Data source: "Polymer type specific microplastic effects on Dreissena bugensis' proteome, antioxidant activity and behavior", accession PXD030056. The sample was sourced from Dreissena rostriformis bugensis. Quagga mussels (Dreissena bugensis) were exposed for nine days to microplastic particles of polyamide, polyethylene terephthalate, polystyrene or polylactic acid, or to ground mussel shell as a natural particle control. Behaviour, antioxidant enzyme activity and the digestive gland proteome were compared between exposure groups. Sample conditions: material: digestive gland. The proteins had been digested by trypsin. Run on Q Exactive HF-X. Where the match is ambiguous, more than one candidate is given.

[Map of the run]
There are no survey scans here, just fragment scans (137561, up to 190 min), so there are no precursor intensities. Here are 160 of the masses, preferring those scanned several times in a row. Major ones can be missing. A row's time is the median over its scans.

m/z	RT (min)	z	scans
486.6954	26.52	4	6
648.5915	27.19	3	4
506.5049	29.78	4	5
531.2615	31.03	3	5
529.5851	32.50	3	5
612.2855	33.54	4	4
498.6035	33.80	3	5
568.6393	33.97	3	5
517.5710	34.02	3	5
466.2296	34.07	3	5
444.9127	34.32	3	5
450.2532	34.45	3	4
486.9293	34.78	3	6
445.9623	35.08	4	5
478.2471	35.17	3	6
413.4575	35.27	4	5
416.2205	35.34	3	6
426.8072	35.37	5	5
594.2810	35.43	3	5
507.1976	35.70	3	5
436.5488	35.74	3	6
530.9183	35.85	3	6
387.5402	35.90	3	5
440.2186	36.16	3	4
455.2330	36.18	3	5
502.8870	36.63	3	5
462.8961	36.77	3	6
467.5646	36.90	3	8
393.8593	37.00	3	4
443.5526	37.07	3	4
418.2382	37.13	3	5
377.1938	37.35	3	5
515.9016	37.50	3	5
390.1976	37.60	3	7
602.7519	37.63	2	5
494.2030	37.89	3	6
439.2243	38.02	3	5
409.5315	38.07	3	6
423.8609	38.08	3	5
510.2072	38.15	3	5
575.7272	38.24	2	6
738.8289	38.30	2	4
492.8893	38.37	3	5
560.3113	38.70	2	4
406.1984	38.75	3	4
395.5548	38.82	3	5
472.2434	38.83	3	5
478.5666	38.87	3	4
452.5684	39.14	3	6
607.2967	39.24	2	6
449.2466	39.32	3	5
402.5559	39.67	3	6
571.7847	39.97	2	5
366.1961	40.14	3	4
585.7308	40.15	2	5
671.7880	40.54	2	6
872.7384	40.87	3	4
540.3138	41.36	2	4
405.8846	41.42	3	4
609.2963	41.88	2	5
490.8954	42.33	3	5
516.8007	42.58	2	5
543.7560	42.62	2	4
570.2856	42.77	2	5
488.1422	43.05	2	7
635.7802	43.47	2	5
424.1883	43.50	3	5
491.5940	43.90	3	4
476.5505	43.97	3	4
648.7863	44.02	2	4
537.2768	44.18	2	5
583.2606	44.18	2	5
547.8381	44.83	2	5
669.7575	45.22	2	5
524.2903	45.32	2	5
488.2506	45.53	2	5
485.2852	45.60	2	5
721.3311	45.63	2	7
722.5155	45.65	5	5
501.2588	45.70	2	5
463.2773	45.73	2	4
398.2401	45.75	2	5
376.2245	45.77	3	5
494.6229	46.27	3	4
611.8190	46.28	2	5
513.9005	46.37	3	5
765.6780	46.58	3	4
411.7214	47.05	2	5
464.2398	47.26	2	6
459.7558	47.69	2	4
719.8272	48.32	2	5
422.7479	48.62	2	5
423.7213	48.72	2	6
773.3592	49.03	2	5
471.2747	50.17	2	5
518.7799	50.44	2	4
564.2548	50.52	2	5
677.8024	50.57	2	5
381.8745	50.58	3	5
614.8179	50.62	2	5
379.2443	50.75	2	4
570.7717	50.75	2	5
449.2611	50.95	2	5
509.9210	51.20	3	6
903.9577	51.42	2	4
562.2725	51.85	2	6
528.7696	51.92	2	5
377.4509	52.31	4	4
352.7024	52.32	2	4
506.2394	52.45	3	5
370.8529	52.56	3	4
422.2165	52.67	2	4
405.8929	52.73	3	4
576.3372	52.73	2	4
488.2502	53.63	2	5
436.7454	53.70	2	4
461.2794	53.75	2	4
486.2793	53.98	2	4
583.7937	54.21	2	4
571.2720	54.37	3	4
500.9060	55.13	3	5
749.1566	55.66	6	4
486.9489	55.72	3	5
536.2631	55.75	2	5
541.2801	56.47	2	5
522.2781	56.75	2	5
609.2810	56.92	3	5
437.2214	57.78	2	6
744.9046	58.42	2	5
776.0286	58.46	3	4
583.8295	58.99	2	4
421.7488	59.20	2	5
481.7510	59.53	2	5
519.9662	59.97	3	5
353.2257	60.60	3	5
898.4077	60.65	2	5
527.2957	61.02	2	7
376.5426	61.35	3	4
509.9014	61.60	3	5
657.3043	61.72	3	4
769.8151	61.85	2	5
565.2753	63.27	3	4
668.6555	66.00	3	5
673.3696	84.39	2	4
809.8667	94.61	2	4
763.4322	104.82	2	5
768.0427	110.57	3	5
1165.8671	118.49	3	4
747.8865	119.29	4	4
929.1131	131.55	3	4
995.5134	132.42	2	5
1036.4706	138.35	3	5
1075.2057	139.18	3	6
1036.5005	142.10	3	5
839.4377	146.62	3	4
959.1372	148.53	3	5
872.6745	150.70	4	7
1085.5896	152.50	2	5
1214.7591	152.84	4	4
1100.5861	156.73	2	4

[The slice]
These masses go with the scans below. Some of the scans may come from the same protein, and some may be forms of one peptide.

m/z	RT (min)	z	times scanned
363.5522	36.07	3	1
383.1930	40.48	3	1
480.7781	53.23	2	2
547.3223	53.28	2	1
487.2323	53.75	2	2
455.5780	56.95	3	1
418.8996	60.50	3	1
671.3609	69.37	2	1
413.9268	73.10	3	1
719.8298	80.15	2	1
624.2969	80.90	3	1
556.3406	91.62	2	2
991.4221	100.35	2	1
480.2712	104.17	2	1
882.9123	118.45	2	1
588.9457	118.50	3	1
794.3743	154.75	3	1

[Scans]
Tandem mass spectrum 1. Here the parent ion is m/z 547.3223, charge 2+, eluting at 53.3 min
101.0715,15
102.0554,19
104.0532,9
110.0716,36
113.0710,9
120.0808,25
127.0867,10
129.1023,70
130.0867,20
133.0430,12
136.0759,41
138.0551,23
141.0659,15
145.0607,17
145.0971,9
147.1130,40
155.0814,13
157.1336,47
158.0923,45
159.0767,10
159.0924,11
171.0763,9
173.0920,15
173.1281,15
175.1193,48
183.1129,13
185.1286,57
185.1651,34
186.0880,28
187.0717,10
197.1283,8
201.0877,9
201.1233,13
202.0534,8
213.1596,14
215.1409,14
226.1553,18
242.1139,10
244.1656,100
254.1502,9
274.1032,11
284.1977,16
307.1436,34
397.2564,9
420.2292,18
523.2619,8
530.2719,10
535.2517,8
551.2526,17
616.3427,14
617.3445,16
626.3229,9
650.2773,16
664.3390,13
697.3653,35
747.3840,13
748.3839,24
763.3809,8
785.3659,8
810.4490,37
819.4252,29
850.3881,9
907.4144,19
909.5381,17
Sequences that fit:
  ALVLANDHIK [99%]
Fragment matches: 129.1023 y1-H2O | 185.1286 b2 | 157.1336 a2 | 147.1130 y1 | 810.4490 y7 | 110.0716 imm(H) | 697.3653 y6 | 130.0867 y1-NH3 | 284.1977 b3 | 626.3229 y5 | 397.2564 y3

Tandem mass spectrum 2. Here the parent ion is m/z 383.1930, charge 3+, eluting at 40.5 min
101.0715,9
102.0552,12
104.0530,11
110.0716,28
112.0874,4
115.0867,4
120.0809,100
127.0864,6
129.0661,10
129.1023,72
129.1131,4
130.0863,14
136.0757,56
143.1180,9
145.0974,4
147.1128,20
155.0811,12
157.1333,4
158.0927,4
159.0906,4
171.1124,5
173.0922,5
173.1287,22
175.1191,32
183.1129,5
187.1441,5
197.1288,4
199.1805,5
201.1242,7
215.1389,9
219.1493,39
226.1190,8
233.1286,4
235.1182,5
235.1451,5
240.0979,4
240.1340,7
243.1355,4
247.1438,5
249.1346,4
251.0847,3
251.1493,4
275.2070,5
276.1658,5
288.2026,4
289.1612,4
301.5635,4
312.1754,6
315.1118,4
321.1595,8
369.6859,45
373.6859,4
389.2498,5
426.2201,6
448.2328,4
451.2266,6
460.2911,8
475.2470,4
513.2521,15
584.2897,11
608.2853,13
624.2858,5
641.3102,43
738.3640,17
Sequences that fit:
  FVYPGASHNR [99%]
Fragment matches: 120.0809 imm(F) | 136.0757 imm(Y) | 369.6859 y7++ | 641.3102 y6 | 219.1493 a2 | 175.1191 y1 | 110.0716 imm(H) | 738.3640 y7 | 513.2521 y4 | 155.0811 internal PG | 584.2897 y5 | 129.0661 internal GA | 101.0715 internal GA-CO | 321.1595 y6++ | 226.1190 internal PGA | 426.2201 y3 | 127.0864 internal PG-CO | 247.1438 b2 | 624.2858 y6-NH3 | 289.1612 y2 | 158.0927 y1-NH3 | 129.1131 imm(R) | 112.0874 imm(R-NH3)

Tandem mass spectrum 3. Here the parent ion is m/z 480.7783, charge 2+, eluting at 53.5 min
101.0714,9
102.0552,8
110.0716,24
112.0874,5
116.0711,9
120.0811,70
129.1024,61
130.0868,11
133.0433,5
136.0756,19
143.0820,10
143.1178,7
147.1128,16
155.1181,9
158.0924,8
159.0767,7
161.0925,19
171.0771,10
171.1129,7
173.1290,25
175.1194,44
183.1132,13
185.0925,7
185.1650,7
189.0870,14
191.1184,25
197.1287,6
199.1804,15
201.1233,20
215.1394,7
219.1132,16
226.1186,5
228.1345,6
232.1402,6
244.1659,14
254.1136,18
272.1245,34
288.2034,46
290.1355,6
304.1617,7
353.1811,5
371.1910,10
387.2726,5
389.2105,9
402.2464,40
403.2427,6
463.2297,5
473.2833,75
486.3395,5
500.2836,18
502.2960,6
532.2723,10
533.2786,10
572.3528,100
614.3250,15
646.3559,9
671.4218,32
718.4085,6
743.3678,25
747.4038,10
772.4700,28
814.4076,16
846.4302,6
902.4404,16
Sequences that fit:
  TSTVVAGIGR [99%]
Fragment matches: 572.3528 y6 | 473.2833 y5 | 175.1194 y1 | 402.2464 y4 | 272.1245 b3-H2O | 671.4218 y7 | 772.4700 y8 | 161.0925 a2 | 189.0870 b2 | 371.1910 b4-H2O | 171.0771 b2-H2O | 158.0924 y1-NH3 | 290.1355 b3 | 232.1402 y2 | 228.1345 internal VAG | 112.0874 imm(R-NH3)

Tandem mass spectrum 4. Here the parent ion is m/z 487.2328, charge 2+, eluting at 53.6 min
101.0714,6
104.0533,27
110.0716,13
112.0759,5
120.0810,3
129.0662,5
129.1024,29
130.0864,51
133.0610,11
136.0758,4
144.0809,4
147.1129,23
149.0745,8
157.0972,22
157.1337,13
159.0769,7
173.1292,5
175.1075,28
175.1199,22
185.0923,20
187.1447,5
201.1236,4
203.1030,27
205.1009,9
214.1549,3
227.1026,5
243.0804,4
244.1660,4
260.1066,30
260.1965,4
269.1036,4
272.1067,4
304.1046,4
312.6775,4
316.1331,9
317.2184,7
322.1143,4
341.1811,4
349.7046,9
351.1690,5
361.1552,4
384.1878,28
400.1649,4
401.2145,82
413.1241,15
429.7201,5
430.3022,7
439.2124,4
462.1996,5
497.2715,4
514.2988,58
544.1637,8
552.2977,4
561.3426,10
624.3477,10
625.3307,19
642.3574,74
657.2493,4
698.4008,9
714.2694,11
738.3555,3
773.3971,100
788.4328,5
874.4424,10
Sequences that fit:
  DC(cam)HMLGIK [99%]
Fragment matches: 130.0864 y1-NH3 | 129.1024 y1-H2O | 104.0533 imm(M) | 147.1129 y1 | 413.1241 b3 | 110.0716 imm(H) | 714.2694 b6 | 561.3426 y5 | 698.4008 y6 | 349.7046 y6++ | 544.1637 b4 | 430.3022 y4 | 317.2184 y3 | 429.7201 y7++ | 439.2124 internal HMLG | 260.1965 y2 | 657.2493 b5

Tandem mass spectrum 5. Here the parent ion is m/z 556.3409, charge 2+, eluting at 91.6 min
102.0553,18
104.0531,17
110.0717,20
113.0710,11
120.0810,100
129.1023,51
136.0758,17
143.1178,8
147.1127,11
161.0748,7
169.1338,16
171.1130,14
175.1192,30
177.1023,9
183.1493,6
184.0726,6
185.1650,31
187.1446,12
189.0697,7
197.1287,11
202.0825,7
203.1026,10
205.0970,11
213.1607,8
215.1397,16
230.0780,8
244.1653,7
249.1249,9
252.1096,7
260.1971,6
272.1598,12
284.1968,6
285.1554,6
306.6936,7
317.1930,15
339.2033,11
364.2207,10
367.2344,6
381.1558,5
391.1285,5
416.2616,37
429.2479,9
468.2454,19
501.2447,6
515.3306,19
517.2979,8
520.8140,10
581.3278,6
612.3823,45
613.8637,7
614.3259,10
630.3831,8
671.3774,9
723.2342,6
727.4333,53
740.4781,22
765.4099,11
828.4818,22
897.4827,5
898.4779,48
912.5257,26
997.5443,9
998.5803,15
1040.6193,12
Sequences that fit:
  LGITPLQEIK [99%]
Fragment matches: 727.4333 y6 | 129.1023 y1-H2O | 828.4818 y7 | 468.2454 internal PLQE | 102.0553 imm(E) | 998.5803 y9 | 171.1130 b2 | 272.1598 internal GIT | 147.1127 y1 | 339.2033 internal PLQ | 364.2207 y6++ | 517.2979 y4 | 630.3831 y5 | 143.1178 a2 | 284.1968 b3 | 367.2344 b4-H2O | 581.3278 internal PLQEI | 260.1971 y2
Probable second peptide in the scan: NDFNHELTEFGMDSVKGDKPVVAAR (5+, m/z 556.07): 175.1192 y1 | 230.0780 b2 | 317.1930 y3 | 416.2616 y4 | 515.3306 y5 | 612.3823 y6 | 740.4781 y7 | 912.5257 y9 | 1040.6193 y10

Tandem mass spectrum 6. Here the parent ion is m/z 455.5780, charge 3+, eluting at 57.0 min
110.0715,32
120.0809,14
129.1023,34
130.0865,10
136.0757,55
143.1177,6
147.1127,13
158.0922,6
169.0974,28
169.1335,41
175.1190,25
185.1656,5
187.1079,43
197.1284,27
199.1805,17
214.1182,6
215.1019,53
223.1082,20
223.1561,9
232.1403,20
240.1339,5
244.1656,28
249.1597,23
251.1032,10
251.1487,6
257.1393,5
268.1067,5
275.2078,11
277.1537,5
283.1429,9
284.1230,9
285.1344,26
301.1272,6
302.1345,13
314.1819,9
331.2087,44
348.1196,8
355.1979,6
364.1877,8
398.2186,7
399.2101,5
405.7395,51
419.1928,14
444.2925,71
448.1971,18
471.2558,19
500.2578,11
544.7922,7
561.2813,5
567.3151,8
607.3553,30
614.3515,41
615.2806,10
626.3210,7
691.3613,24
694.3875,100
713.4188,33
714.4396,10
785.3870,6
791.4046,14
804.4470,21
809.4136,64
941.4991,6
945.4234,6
Sequences that fit:
  LYKC(cam)VSQ(deam)IQPK [65%]
  LYKC(cam)VSQIQ(deam)PK [35%]
Fragment matches (first sequence): 136.0757 imm(Y) | 614.3515 y5 | 129.1023 y1-H2O | 244.1656 y2 | 249.1597 a2 | 147.1127 y1 | 130.0865 y1-NH3 | 283.1429 b4++ | 544.7922 y9++ | 626.3210 y10++ | 355.1979 y3-NH3 | 561.2813 b9++ | 277.1537 b2

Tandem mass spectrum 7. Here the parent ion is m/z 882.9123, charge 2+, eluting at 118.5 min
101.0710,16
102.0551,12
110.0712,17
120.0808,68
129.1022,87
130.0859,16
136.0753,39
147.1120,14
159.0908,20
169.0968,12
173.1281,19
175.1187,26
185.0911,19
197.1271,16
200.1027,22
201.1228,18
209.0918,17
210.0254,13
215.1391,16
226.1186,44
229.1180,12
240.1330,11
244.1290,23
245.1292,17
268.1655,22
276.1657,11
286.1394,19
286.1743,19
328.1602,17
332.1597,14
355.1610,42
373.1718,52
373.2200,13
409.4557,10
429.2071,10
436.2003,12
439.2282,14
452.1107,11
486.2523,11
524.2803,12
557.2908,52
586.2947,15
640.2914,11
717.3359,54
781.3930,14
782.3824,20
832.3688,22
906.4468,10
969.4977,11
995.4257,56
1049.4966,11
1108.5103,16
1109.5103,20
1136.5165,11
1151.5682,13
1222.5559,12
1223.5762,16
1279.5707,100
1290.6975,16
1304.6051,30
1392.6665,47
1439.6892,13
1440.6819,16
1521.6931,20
Sequences that fit:
  DKEIGNIYDMFYTR [99%]
Fragment matches: 1279.5707 y10 | 120.0808 imm(F) | 995.4257 y7 | 717.3359 y5 | 373.1718 b3 | 1392.6665 y11 | 226.1186 b2-H2O | 355.1610 b3-H2O | 136.0753 imm(Y) | 175.1187 y1 | 244.1290 b2 | 832.3688 y6 | 1521.6931 y12 | 1109.5103 y8 isotope | 1108.5103 y8 | 586.2947 y4 | 439.2282 y3 | 1222.5559 y9 | 102.0551 imm(E) | 276.1657 y2 | 486.2523 b4 | 640.2914 y10++

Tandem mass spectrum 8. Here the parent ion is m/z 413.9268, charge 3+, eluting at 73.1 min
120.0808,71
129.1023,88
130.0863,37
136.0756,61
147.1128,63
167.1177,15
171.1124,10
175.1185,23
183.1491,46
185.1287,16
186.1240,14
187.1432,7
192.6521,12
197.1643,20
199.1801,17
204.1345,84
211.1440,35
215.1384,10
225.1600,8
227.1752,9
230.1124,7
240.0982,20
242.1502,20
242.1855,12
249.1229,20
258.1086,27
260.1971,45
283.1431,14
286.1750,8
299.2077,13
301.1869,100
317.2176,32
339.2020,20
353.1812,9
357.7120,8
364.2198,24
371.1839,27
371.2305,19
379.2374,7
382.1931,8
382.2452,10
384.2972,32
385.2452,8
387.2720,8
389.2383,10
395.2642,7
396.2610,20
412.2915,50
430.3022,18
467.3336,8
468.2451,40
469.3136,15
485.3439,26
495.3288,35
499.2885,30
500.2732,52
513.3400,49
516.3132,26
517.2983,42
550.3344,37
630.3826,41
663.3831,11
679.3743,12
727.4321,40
Compared with scan 5, the neutral mass is about 128.09 Da heavier. Recurring here: scan 5's y1, y2, y4, y5, y6 and y6++. Moved by the same mass: that scan's b2 to 299.2077 (b3 here), b3 to 412.2915 (b4 here).
Sequences that fit:
  KLGITPLQEIK [99%]
Fragment matches: 129.1023 y1-H2O | 147.1128 y1 | 500.2732 y4-NH3 | 412.2915 b4 | 513.3400 b5 | 260.1971 y2 | 517.2983 y4 | 630.3826 y5 | 468.2451 internal PLQE | 727.4321 y6 | 130.0863 y1-NH3 | 495.3288 b5-H2O | 384.2972 a4 | 499.2885 y4-H2O | 485.3439 a5 | 364.2198 y6++ | 339.2020 internal PLQ | 371.2305 y3-H2O | 299.2077 b3 | 242.1855 b2 | 389.2383 y3 | 225.1600 b2-NH3 | 385.2452 internal LGIT | 395.2642 b4-NH3

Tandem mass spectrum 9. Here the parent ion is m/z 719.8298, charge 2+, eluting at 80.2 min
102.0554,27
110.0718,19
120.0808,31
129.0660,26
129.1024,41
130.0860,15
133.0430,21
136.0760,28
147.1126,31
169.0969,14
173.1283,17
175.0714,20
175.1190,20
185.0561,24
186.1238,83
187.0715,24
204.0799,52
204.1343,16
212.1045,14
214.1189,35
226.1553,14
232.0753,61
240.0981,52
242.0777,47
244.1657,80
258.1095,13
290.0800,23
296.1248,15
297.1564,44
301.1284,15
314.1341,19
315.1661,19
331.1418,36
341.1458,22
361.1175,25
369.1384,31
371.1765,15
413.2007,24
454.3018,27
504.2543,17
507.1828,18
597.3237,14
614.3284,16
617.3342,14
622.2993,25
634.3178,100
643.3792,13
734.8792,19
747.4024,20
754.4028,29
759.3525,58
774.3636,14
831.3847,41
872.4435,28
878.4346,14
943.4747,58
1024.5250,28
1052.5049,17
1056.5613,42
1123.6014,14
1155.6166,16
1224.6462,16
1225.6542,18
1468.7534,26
Sequences that fit:
  EQESSMLPENFK [99%]
Fragment matches: 634.3178 y5 | 240.0981 b2-H2O | 129.1024 y1-H2O | 147.1126 y1 | 120.0808 imm(F) | 369.1384 b3-H2O | 102.0554 a1 | 747.4024 y6 | 1052.5049 y9 | 130.0860 y1-NH3 | 878.4346 y7 | 258.1095 b2

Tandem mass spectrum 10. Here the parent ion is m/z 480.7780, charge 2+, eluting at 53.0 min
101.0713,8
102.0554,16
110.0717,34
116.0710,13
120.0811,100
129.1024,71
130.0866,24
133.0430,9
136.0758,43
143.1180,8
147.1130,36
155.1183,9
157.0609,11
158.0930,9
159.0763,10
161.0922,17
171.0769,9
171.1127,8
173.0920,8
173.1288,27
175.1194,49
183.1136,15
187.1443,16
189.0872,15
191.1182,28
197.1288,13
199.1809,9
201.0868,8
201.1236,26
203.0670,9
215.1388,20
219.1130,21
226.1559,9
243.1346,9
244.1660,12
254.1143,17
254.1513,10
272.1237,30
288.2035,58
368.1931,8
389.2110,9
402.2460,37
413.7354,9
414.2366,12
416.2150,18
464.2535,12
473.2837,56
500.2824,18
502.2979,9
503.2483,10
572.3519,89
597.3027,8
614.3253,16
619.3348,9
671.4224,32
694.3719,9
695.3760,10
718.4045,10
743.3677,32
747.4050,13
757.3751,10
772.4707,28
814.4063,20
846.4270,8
The same precursor as scan 3. Shared peaks include that scan's b2, y1, y4, y5, y6, y7 and y8.
Sequences that fit:
  TSTVVAGIGR [99%]
Fragment matches: 572.3519 y6 | 473.2837 y5 | 175.1194 y1 | 402.2460 y4 | 671.4224 y7 | 272.1237 b3-H2O | 772.4707 y8 | 161.0922 a2 | 189.0872 b2 | 171.0769 b2-H2O | 158.0930 y1-NH3

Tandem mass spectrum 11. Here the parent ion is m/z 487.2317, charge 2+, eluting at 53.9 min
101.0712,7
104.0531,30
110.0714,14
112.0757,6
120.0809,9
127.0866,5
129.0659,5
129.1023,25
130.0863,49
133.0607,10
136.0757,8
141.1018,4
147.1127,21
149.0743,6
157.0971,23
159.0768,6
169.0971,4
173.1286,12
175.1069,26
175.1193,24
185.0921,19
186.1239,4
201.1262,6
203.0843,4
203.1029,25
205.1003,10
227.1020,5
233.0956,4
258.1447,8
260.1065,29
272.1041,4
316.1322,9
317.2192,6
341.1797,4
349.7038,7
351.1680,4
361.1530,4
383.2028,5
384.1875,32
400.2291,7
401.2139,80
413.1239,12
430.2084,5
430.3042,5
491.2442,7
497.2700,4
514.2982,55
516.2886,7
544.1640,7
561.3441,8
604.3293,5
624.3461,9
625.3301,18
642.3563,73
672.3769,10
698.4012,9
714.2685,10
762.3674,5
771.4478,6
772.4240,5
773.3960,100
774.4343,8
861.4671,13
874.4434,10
Same precursor as scan 4 and at about the same time. Shared peaks include scan 4's b4, b6, y1, y3, y4, y5, y6 and y6++.
Sequences that fit:
  DC(cam)HMLGIK [99%]
Fragment matches: 130.0863 y1-NH3 | 104.0531 imm(M) | 129.1023 y1-H2O | 147.1127 y1 | 110.0714 imm(H) | 413.1239 b3 | 714.2685 b6 | 698.4012 y6 | 561.3441 y5 | 349.7038 y6++ | 544.1640 b4 | 317.2192 y3 | 430.3042 y4

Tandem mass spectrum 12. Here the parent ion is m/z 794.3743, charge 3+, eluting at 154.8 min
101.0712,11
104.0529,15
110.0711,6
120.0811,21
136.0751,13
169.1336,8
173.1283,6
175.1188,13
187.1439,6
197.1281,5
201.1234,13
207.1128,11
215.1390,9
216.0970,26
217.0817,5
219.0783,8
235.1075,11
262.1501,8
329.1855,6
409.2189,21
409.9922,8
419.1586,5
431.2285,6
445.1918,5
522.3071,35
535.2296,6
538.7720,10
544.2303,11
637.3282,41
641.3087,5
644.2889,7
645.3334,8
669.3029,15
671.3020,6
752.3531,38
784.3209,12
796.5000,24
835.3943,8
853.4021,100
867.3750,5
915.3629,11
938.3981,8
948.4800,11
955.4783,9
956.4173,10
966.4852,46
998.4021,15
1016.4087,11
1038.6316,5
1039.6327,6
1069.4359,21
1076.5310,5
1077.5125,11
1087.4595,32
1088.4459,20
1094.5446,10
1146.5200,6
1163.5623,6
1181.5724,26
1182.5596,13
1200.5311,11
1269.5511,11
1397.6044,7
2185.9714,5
Sequences that fit:
  MSEAIHDMTALSQLTDDIFSR [99%]
Fragment matches: 853.4021 y7 | 966.4852 y8 | 637.3282 y5 | 752.3531 y6 | 522.3071 y4 | 1087.4595 b10 | 1181.5724 y10 | 216.0970 internal SQ | 120.0811 imm(F) | 1069.4359 b10-H2O | 409.2189 y3 | 104.0529 imm(M) | 669.3029 b6 | 998.4021 b9-H2O | 175.1188 y1 | 201.1234 internal LS | 784.3209 b7 | 544.2303 b10++ | 1269.5511 b12-H2O | 1016.4087 b9 | 1200.5311 b11 | 1077.5125 y9-NH3 | 948.4800 y8-H2O | 101.0712 imm(Q) | 235.1075 internal FS | 207.1128 internal FS-CO | 915.3629 b8 | 1094.5446 y9 | 538.7720 y9-H2O++ | 215.1390 internal LT | 835.3943 y7-H2O | 219.0783 b2 | 262.1501 y2 | 644.2889 b12++ | 1397.6044 b13-H2O | 1163.5623 y10-H2O | 110.0711 imm(H) | 187.1439 internal LT-CO | 535.2296 b10-H2O++ | 173.1283 internal LS-CO | 641.3087 a6 | 1076.5310 y9-H2O | 197.1281 internal LT-H2O | 419.1586 b4 | 445.1918 internal LTDD | 217.0817 internal SE

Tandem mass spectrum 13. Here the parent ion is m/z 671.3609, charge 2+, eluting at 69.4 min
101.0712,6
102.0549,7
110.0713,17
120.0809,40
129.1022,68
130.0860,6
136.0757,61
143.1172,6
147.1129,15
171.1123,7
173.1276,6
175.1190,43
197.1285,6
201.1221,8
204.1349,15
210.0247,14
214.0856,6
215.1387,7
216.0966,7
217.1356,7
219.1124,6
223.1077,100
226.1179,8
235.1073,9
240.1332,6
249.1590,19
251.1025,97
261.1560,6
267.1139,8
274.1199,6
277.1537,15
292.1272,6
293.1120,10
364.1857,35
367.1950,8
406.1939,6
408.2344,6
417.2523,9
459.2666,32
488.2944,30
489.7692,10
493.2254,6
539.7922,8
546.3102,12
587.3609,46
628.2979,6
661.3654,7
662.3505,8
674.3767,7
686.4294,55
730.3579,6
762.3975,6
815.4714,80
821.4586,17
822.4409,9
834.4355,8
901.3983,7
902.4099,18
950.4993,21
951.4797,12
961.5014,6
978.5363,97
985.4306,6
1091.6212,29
Sequences that fit:
  SYLYEVVANKR [99%]
Fragment matches: 223.1077 a2 | 251.1025 b2 | 978.5363 y8 | 815.4714 y7 | 136.0757 imm(Y) | 686.4294 y6 | 587.3609 y5 | 175.1190 y1 | 364.1857 b3 | 488.2944 y4 | 1091.6212 y9 | 249.1590 internal YL-CO | 277.1537 internal YL | 546.3102 y9++ | 293.1120 internal YE | 489.7692 y8++ | 417.2523 y3 | 662.3505 prec-H2O++ | 171.1123 internal VA | 102.0549 imm(E) | 406.1939 internal LYE | 408.2344 y7++ | 961.5014 y8-NH3 | 143.1172 internal VA-CO

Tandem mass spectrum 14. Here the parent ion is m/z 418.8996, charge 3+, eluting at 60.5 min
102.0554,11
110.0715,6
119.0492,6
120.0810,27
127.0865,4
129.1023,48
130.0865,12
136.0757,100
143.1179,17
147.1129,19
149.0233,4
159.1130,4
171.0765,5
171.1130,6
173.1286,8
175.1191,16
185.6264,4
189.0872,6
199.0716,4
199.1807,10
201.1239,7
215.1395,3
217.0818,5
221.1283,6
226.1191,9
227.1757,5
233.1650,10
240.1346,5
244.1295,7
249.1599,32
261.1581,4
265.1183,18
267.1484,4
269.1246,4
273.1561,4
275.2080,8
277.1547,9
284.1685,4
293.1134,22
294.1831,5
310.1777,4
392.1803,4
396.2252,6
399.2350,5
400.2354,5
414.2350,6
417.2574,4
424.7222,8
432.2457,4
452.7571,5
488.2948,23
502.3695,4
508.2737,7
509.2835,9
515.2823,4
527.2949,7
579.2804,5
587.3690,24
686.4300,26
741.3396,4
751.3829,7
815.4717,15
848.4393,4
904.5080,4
Compared with scan 13, the neutral mass is about 87.03 Da lighter. Shared peaks include scan 13's y1, y3, y4, y5, y6 and y7. Shifted by that mass: that scan's b3 to 277.1547 (b2 here).
Sequences that fit:
  YLYEVVANKR [99%]
Fragment matches: 136.0757 imm(Y) | 249.1599 a2 | 686.4300 y6 | 587.3690 y5 | 488.2948 y4 | 175.1191 y1 | 815.4717 y7 | 102.0554 imm(E) | 277.1547 b2 | 294.1831 y5++ | 400.2354 y3-NH3 | 399.2350 y7-H2O++ | 417.2574 y3 | 392.1803 internal YEV

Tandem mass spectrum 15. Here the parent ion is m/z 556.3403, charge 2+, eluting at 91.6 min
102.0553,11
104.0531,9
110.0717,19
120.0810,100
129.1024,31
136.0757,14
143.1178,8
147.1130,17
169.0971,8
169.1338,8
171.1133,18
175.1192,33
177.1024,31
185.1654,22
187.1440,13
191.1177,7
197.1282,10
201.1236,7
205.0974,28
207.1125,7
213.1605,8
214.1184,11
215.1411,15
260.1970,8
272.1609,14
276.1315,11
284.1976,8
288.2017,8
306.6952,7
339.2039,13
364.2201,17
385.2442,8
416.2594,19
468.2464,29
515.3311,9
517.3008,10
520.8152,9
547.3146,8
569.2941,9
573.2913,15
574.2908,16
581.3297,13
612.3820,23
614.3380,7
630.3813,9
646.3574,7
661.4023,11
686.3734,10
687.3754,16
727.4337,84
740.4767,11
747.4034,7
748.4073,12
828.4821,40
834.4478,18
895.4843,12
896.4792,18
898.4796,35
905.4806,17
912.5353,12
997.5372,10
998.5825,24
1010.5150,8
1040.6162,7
The same precursor as scan 5 and at about the same time. Recurring here: that scan's y1, y2, y4, y5, y6, y6++, y7 and y9.
Sequences that fit:
  LGITPLQEIK [99%]
Fragment matches: 727.4337 y6 | 828.4821 y7 | 129.1024 y1-H2O | 468.2464 internal PLQE | 998.5825 y9 | 171.1133 b2 | 364.2201 y6++ | 147.1130 y1 | 272.1609 internal GIT | 581.3297 internal PLQEI | 339.2039 internal PLQ | 102.0553 imm(E) | 517.3008 y4 | 630.3813 y5 | 260.1970 y2 | 385.2442 b4 | 143.1178 a2 | 284.1976 b3
Probable second peptide in the scan: NDFNHELTEFGMDSVKGDKPVVAAR (5+, m/z 556.07): 175.1192 y1 | 416.2594 y4 | 515.3311 y5 | 612.3820 y6 | 740.4767 y7 | 1040.6162 y10

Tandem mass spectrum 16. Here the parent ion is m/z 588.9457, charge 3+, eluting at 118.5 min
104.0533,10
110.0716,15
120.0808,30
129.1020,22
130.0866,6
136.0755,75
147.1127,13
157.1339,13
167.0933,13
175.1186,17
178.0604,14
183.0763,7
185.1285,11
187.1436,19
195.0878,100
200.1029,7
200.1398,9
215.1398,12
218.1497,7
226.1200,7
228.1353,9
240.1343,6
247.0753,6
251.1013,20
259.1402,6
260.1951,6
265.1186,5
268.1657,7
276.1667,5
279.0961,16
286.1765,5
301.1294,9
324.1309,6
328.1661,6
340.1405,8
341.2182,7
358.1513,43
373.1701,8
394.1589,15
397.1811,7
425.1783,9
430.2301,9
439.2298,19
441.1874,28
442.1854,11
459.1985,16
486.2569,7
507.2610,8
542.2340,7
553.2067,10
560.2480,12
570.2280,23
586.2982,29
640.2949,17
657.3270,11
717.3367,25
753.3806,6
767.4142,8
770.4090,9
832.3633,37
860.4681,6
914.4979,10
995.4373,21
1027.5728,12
The same neutral mass as scan 7, at another charge and at about the same time. Shared peaks include scan 7's y1, y2, y3, y4, y5, y6, y7 and y10++.
Sequences that fit:
  DKEIGNIYDMFYTR [99%]
Fragment matches: 136.0755 imm(Y) | 832.3633 y6 | 120.0808 imm(F) | 586.2982 y4 | 717.3367 y5 | 995.4373 y7 | 439.2298 y3 | 175.1186 y1 | 640.2949 y10++ | 657.3270 b6 | 104.0533 imm(M) | 770.4090 b7 | 373.1701 b3 | 486.2569 b4 | 226.1200 b2-H2O | 259.1402 y2-NH3 | 753.3806 b7-NH3 | 276.1667 y2

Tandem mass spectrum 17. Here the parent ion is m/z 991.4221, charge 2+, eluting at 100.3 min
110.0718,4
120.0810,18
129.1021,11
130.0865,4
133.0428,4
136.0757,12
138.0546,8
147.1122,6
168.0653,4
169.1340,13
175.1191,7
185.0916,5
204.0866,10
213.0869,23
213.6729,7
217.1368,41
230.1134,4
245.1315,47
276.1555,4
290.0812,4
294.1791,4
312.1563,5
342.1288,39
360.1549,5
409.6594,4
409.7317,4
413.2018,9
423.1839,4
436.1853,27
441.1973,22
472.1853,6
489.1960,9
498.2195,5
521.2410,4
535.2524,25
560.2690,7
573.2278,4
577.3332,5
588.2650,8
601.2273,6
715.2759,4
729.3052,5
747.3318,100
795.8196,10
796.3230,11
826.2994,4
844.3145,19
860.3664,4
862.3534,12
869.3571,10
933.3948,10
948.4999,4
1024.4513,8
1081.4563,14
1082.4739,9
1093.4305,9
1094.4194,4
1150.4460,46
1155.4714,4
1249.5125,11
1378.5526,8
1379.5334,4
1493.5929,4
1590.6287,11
Sequences that fit:
  IMFPDEVGC(cam)ADPDVC(cam)EK [99%]
Fragment matches: 747.3318 y6 | 245.1315 b2 | 1150.4460 y10 | 217.1368 a2 | 342.1288 internal PDE | 436.1853 y3 | 535.2524 y4 | 213.0869 internal PD | 441.1973 internal PDEV | 120.0810 imm(F) | 862.3534 y7 | 1590.6287 y14 | 796.3230 y14++ isotope | 1249.5125 y11 | 129.1021 y1-H2O | 869.3571 y15++ | 795.8196 y14++ | 933.3948 y8 | 1093.4305 y9 | 489.1960 internal FPDE | 1378.5526 y12 | 601.2273 internal PDVC(cam)E | 147.1122 y1 | 472.1853 internal PDVC(cam) | 185.0916 internal PD-CO | 360.1549 internal FPD | 312.1563 internal PDV | 498.2195 internal PDEVG | 290.0812 internal C(cam)E | 1493.5929 y13 | 130.0865 y1-NH3 | 133.0428 imm(C(cam)) | 276.1555 y2

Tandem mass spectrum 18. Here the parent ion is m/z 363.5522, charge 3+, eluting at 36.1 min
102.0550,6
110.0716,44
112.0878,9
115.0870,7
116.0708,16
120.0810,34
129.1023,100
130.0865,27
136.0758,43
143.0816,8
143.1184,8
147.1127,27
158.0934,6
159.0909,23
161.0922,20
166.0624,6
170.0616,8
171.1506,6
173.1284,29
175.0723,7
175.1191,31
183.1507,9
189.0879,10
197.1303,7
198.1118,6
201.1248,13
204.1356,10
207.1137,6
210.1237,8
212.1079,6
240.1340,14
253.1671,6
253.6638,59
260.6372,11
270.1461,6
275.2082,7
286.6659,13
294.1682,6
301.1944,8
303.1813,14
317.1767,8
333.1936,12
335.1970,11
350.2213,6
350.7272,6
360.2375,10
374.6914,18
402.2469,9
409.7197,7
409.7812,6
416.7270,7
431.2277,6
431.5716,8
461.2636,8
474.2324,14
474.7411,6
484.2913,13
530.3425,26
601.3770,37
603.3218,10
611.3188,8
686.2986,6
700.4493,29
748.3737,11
Against scan 3, this peptide measures about 128.09 Da heavier. Recurring here: that scan's b2. Moved by the same mass: that scan's y2 to 360.2375 (y3 here), y4 to 530.3425 (y5 here), y5 to 601.3770 (y6 here), y6 to 700.4493 (y7 here).
Sequences that fit:
  TSTVVAGIGRK [90%]
Fragment matches: 129.1023 y1-H2O | 601.3770 y6 | 700.4493 y7 | 147.1127 y1 | 130.0865 y1-NH3 | 530.3425 y5 | 161.0922 a2 | 360.2375 y3 | 189.0879 b2 | 112.0878 imm(R-NH3) | 301.1944 y6++ | 350.7272 y7++

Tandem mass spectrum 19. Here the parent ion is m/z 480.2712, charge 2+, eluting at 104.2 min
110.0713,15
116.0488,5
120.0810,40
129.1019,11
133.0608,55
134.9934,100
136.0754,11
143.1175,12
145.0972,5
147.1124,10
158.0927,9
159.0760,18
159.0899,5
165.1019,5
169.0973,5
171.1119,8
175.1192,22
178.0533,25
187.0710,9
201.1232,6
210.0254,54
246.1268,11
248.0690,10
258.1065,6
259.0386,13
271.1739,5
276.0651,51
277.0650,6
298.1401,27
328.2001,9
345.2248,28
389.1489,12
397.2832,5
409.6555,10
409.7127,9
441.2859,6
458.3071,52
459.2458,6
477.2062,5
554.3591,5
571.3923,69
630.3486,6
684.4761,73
Sequences that fit:
  DC(cam)LLLGIR [90%]
Fragment matches: 684.4761 y6 | 571.3923 y5 | 458.3071 y4 | 276.0651 b2 | 345.2248 y3 | 175.1192 y1 | 143.1175 internal LG-CO | 389.1489 b3 | 248.0690 a2 | 158.0927 y1-NH3 | 328.2001 y3-NH3 | 171.1119 internal LG | 441.2859 y4-NH3 | 271.1739 y2-NH3 | 397.2832 internal LLLG

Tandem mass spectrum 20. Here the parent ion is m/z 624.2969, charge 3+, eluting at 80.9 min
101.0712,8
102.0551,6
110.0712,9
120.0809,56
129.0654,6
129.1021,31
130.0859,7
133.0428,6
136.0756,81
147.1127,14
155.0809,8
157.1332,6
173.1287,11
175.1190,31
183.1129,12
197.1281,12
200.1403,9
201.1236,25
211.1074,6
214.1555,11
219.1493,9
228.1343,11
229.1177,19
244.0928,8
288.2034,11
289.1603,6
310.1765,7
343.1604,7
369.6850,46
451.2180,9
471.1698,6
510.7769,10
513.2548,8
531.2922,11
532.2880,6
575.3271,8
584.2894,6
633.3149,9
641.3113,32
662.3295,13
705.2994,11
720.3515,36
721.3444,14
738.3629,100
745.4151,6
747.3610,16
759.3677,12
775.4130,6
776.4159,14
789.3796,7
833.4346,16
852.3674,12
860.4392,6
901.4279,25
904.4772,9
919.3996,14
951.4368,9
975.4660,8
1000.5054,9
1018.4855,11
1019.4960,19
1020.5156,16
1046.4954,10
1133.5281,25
Sequences that fit:
  QLGTC(cam)YFVYPGASHNR via the M+1 peak [99%]
Fragment matches: 738.3629 y7 | 136.0756 imm(Y) | 120.0809 imm(F) | 369.6850 y7++ | 720.3515 y7-H2O | 641.3113 y6 | 175.1190 y1 | 901.4279 y8 | 721.3444 y7-NH3 | 852.3674 b7-H2O | 214.1555 a2 | 705.2994 b6-H2O | 951.4368 b8-H2O | 451.2180 y8++ | 110.0712 imm(H) | 1000.5054 y9 | 101.0712 a1 | 513.2548 y4 | 155.0809 internal PG | 133.0428 imm(C(cam)) | 471.1698 internal C(cam)YF | 584.2894 y5 | 289.1603 y2 | 129.0654 internal GA

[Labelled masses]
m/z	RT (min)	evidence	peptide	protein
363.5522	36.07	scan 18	TSTVVAGIGRK	Tumor protein D54 (A0A9D3Z1V7)
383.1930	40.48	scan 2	FVYPGASHNR	Deoxynucleoside triphosphate triphosphohydrolase SAMHD1 (A0A9D4IFG0)
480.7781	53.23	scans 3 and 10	TSTVVAGIGR	Tumor protein D54 (A0A9D3Z1V7)
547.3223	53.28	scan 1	ALVLANDHIK	Deoxynucleoside triphosphate triphosphohydrolase SAMHD1 (A0A9D4IFG0)
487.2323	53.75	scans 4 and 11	DC(cam)HMLGIK	Deoxynucleoside triphosphate triphosphohydrolase SAMHD1 (A0A9D4IFG0)
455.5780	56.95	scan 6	LYKC(cam)VSQ(deam)IQPK (site uncertain)	Deoxynucleoside triphosphate triphosphohydrolase SAMHD1 (A0A9D4IFG0)
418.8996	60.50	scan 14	YLYEVVANKR	Deoxynucleoside triphosphate triphosphohydrolase SAMHD1 (A0A9D4IFG0)
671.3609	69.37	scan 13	SYLYEVVANKR	Deoxynucleoside triphosphate triphosphohydrolase SAMHD1 (A0A9D4IFG0)
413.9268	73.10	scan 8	KLGITPLQEIK	Tumor protein D54 (A0A9D3Z1V7)
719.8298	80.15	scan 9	EQESSMLPENFK	Deoxynucleoside triphosphate triphosphohydrolase SAMHD1 (A0A9D4IFG0)
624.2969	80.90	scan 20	QLGTC(cam)YFVYPGASHNR via the M+1 peak	Deoxynucleoside triphosphate triphosphohydrolase SAMHD1 (A0A9D4IFG0)
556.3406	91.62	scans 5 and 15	LGITPLQEIK	Tumor protein D54 (A0A9D3Z1V7)
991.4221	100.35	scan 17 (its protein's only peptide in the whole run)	IMFPDEVGC(cam)ADPDVC(cam)EK	Sodium/glucose cotransporter 4 (A0A9D4S500) (rests on one peptide)
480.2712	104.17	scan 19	DC(cam)LLLGIR	a variant or close relative of Deoxynucleoside triphosphate triphosphohydrolase SAMHD1 (A0A9D4IFG0)
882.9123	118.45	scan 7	DKEIGNIYDMFYTR	Deoxynucleoside triphosphate triphosphohydrolase SAMHD1 (A0A9D4IFG0)
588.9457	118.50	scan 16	DKEIGNIYDMFYTR	Deoxynucleoside triphosphate triphosphohydrolase SAMHD1 (A0A9D4IFG0)
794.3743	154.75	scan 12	MSEAIHDMTALSQLTDDIFSR	Deoxynucleoside triphosphate triphosphohydrolase SAMHD1 (A0A9D4IFG0)

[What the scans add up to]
- Scans 1, 2, 4, 6, 7, 9, 11, 12, 13, 14, 16, 19 and 20: 11 peptides of Deoxynucleoside triphosphate triphosphohydrolase SAMHD1 (DPMN_171769, A0A9D4IFG0, Dreissena polymorpha) or of its close relatives.
- Scans 3, 5, 8, 10, 15 and 18: 4 peptides of Tumor protein D54 (DPMN_069809, A0A9D3Z1V7, Dreissena polymorpha). These scans cover residues 82-92 and 142-152 of its 216 residues.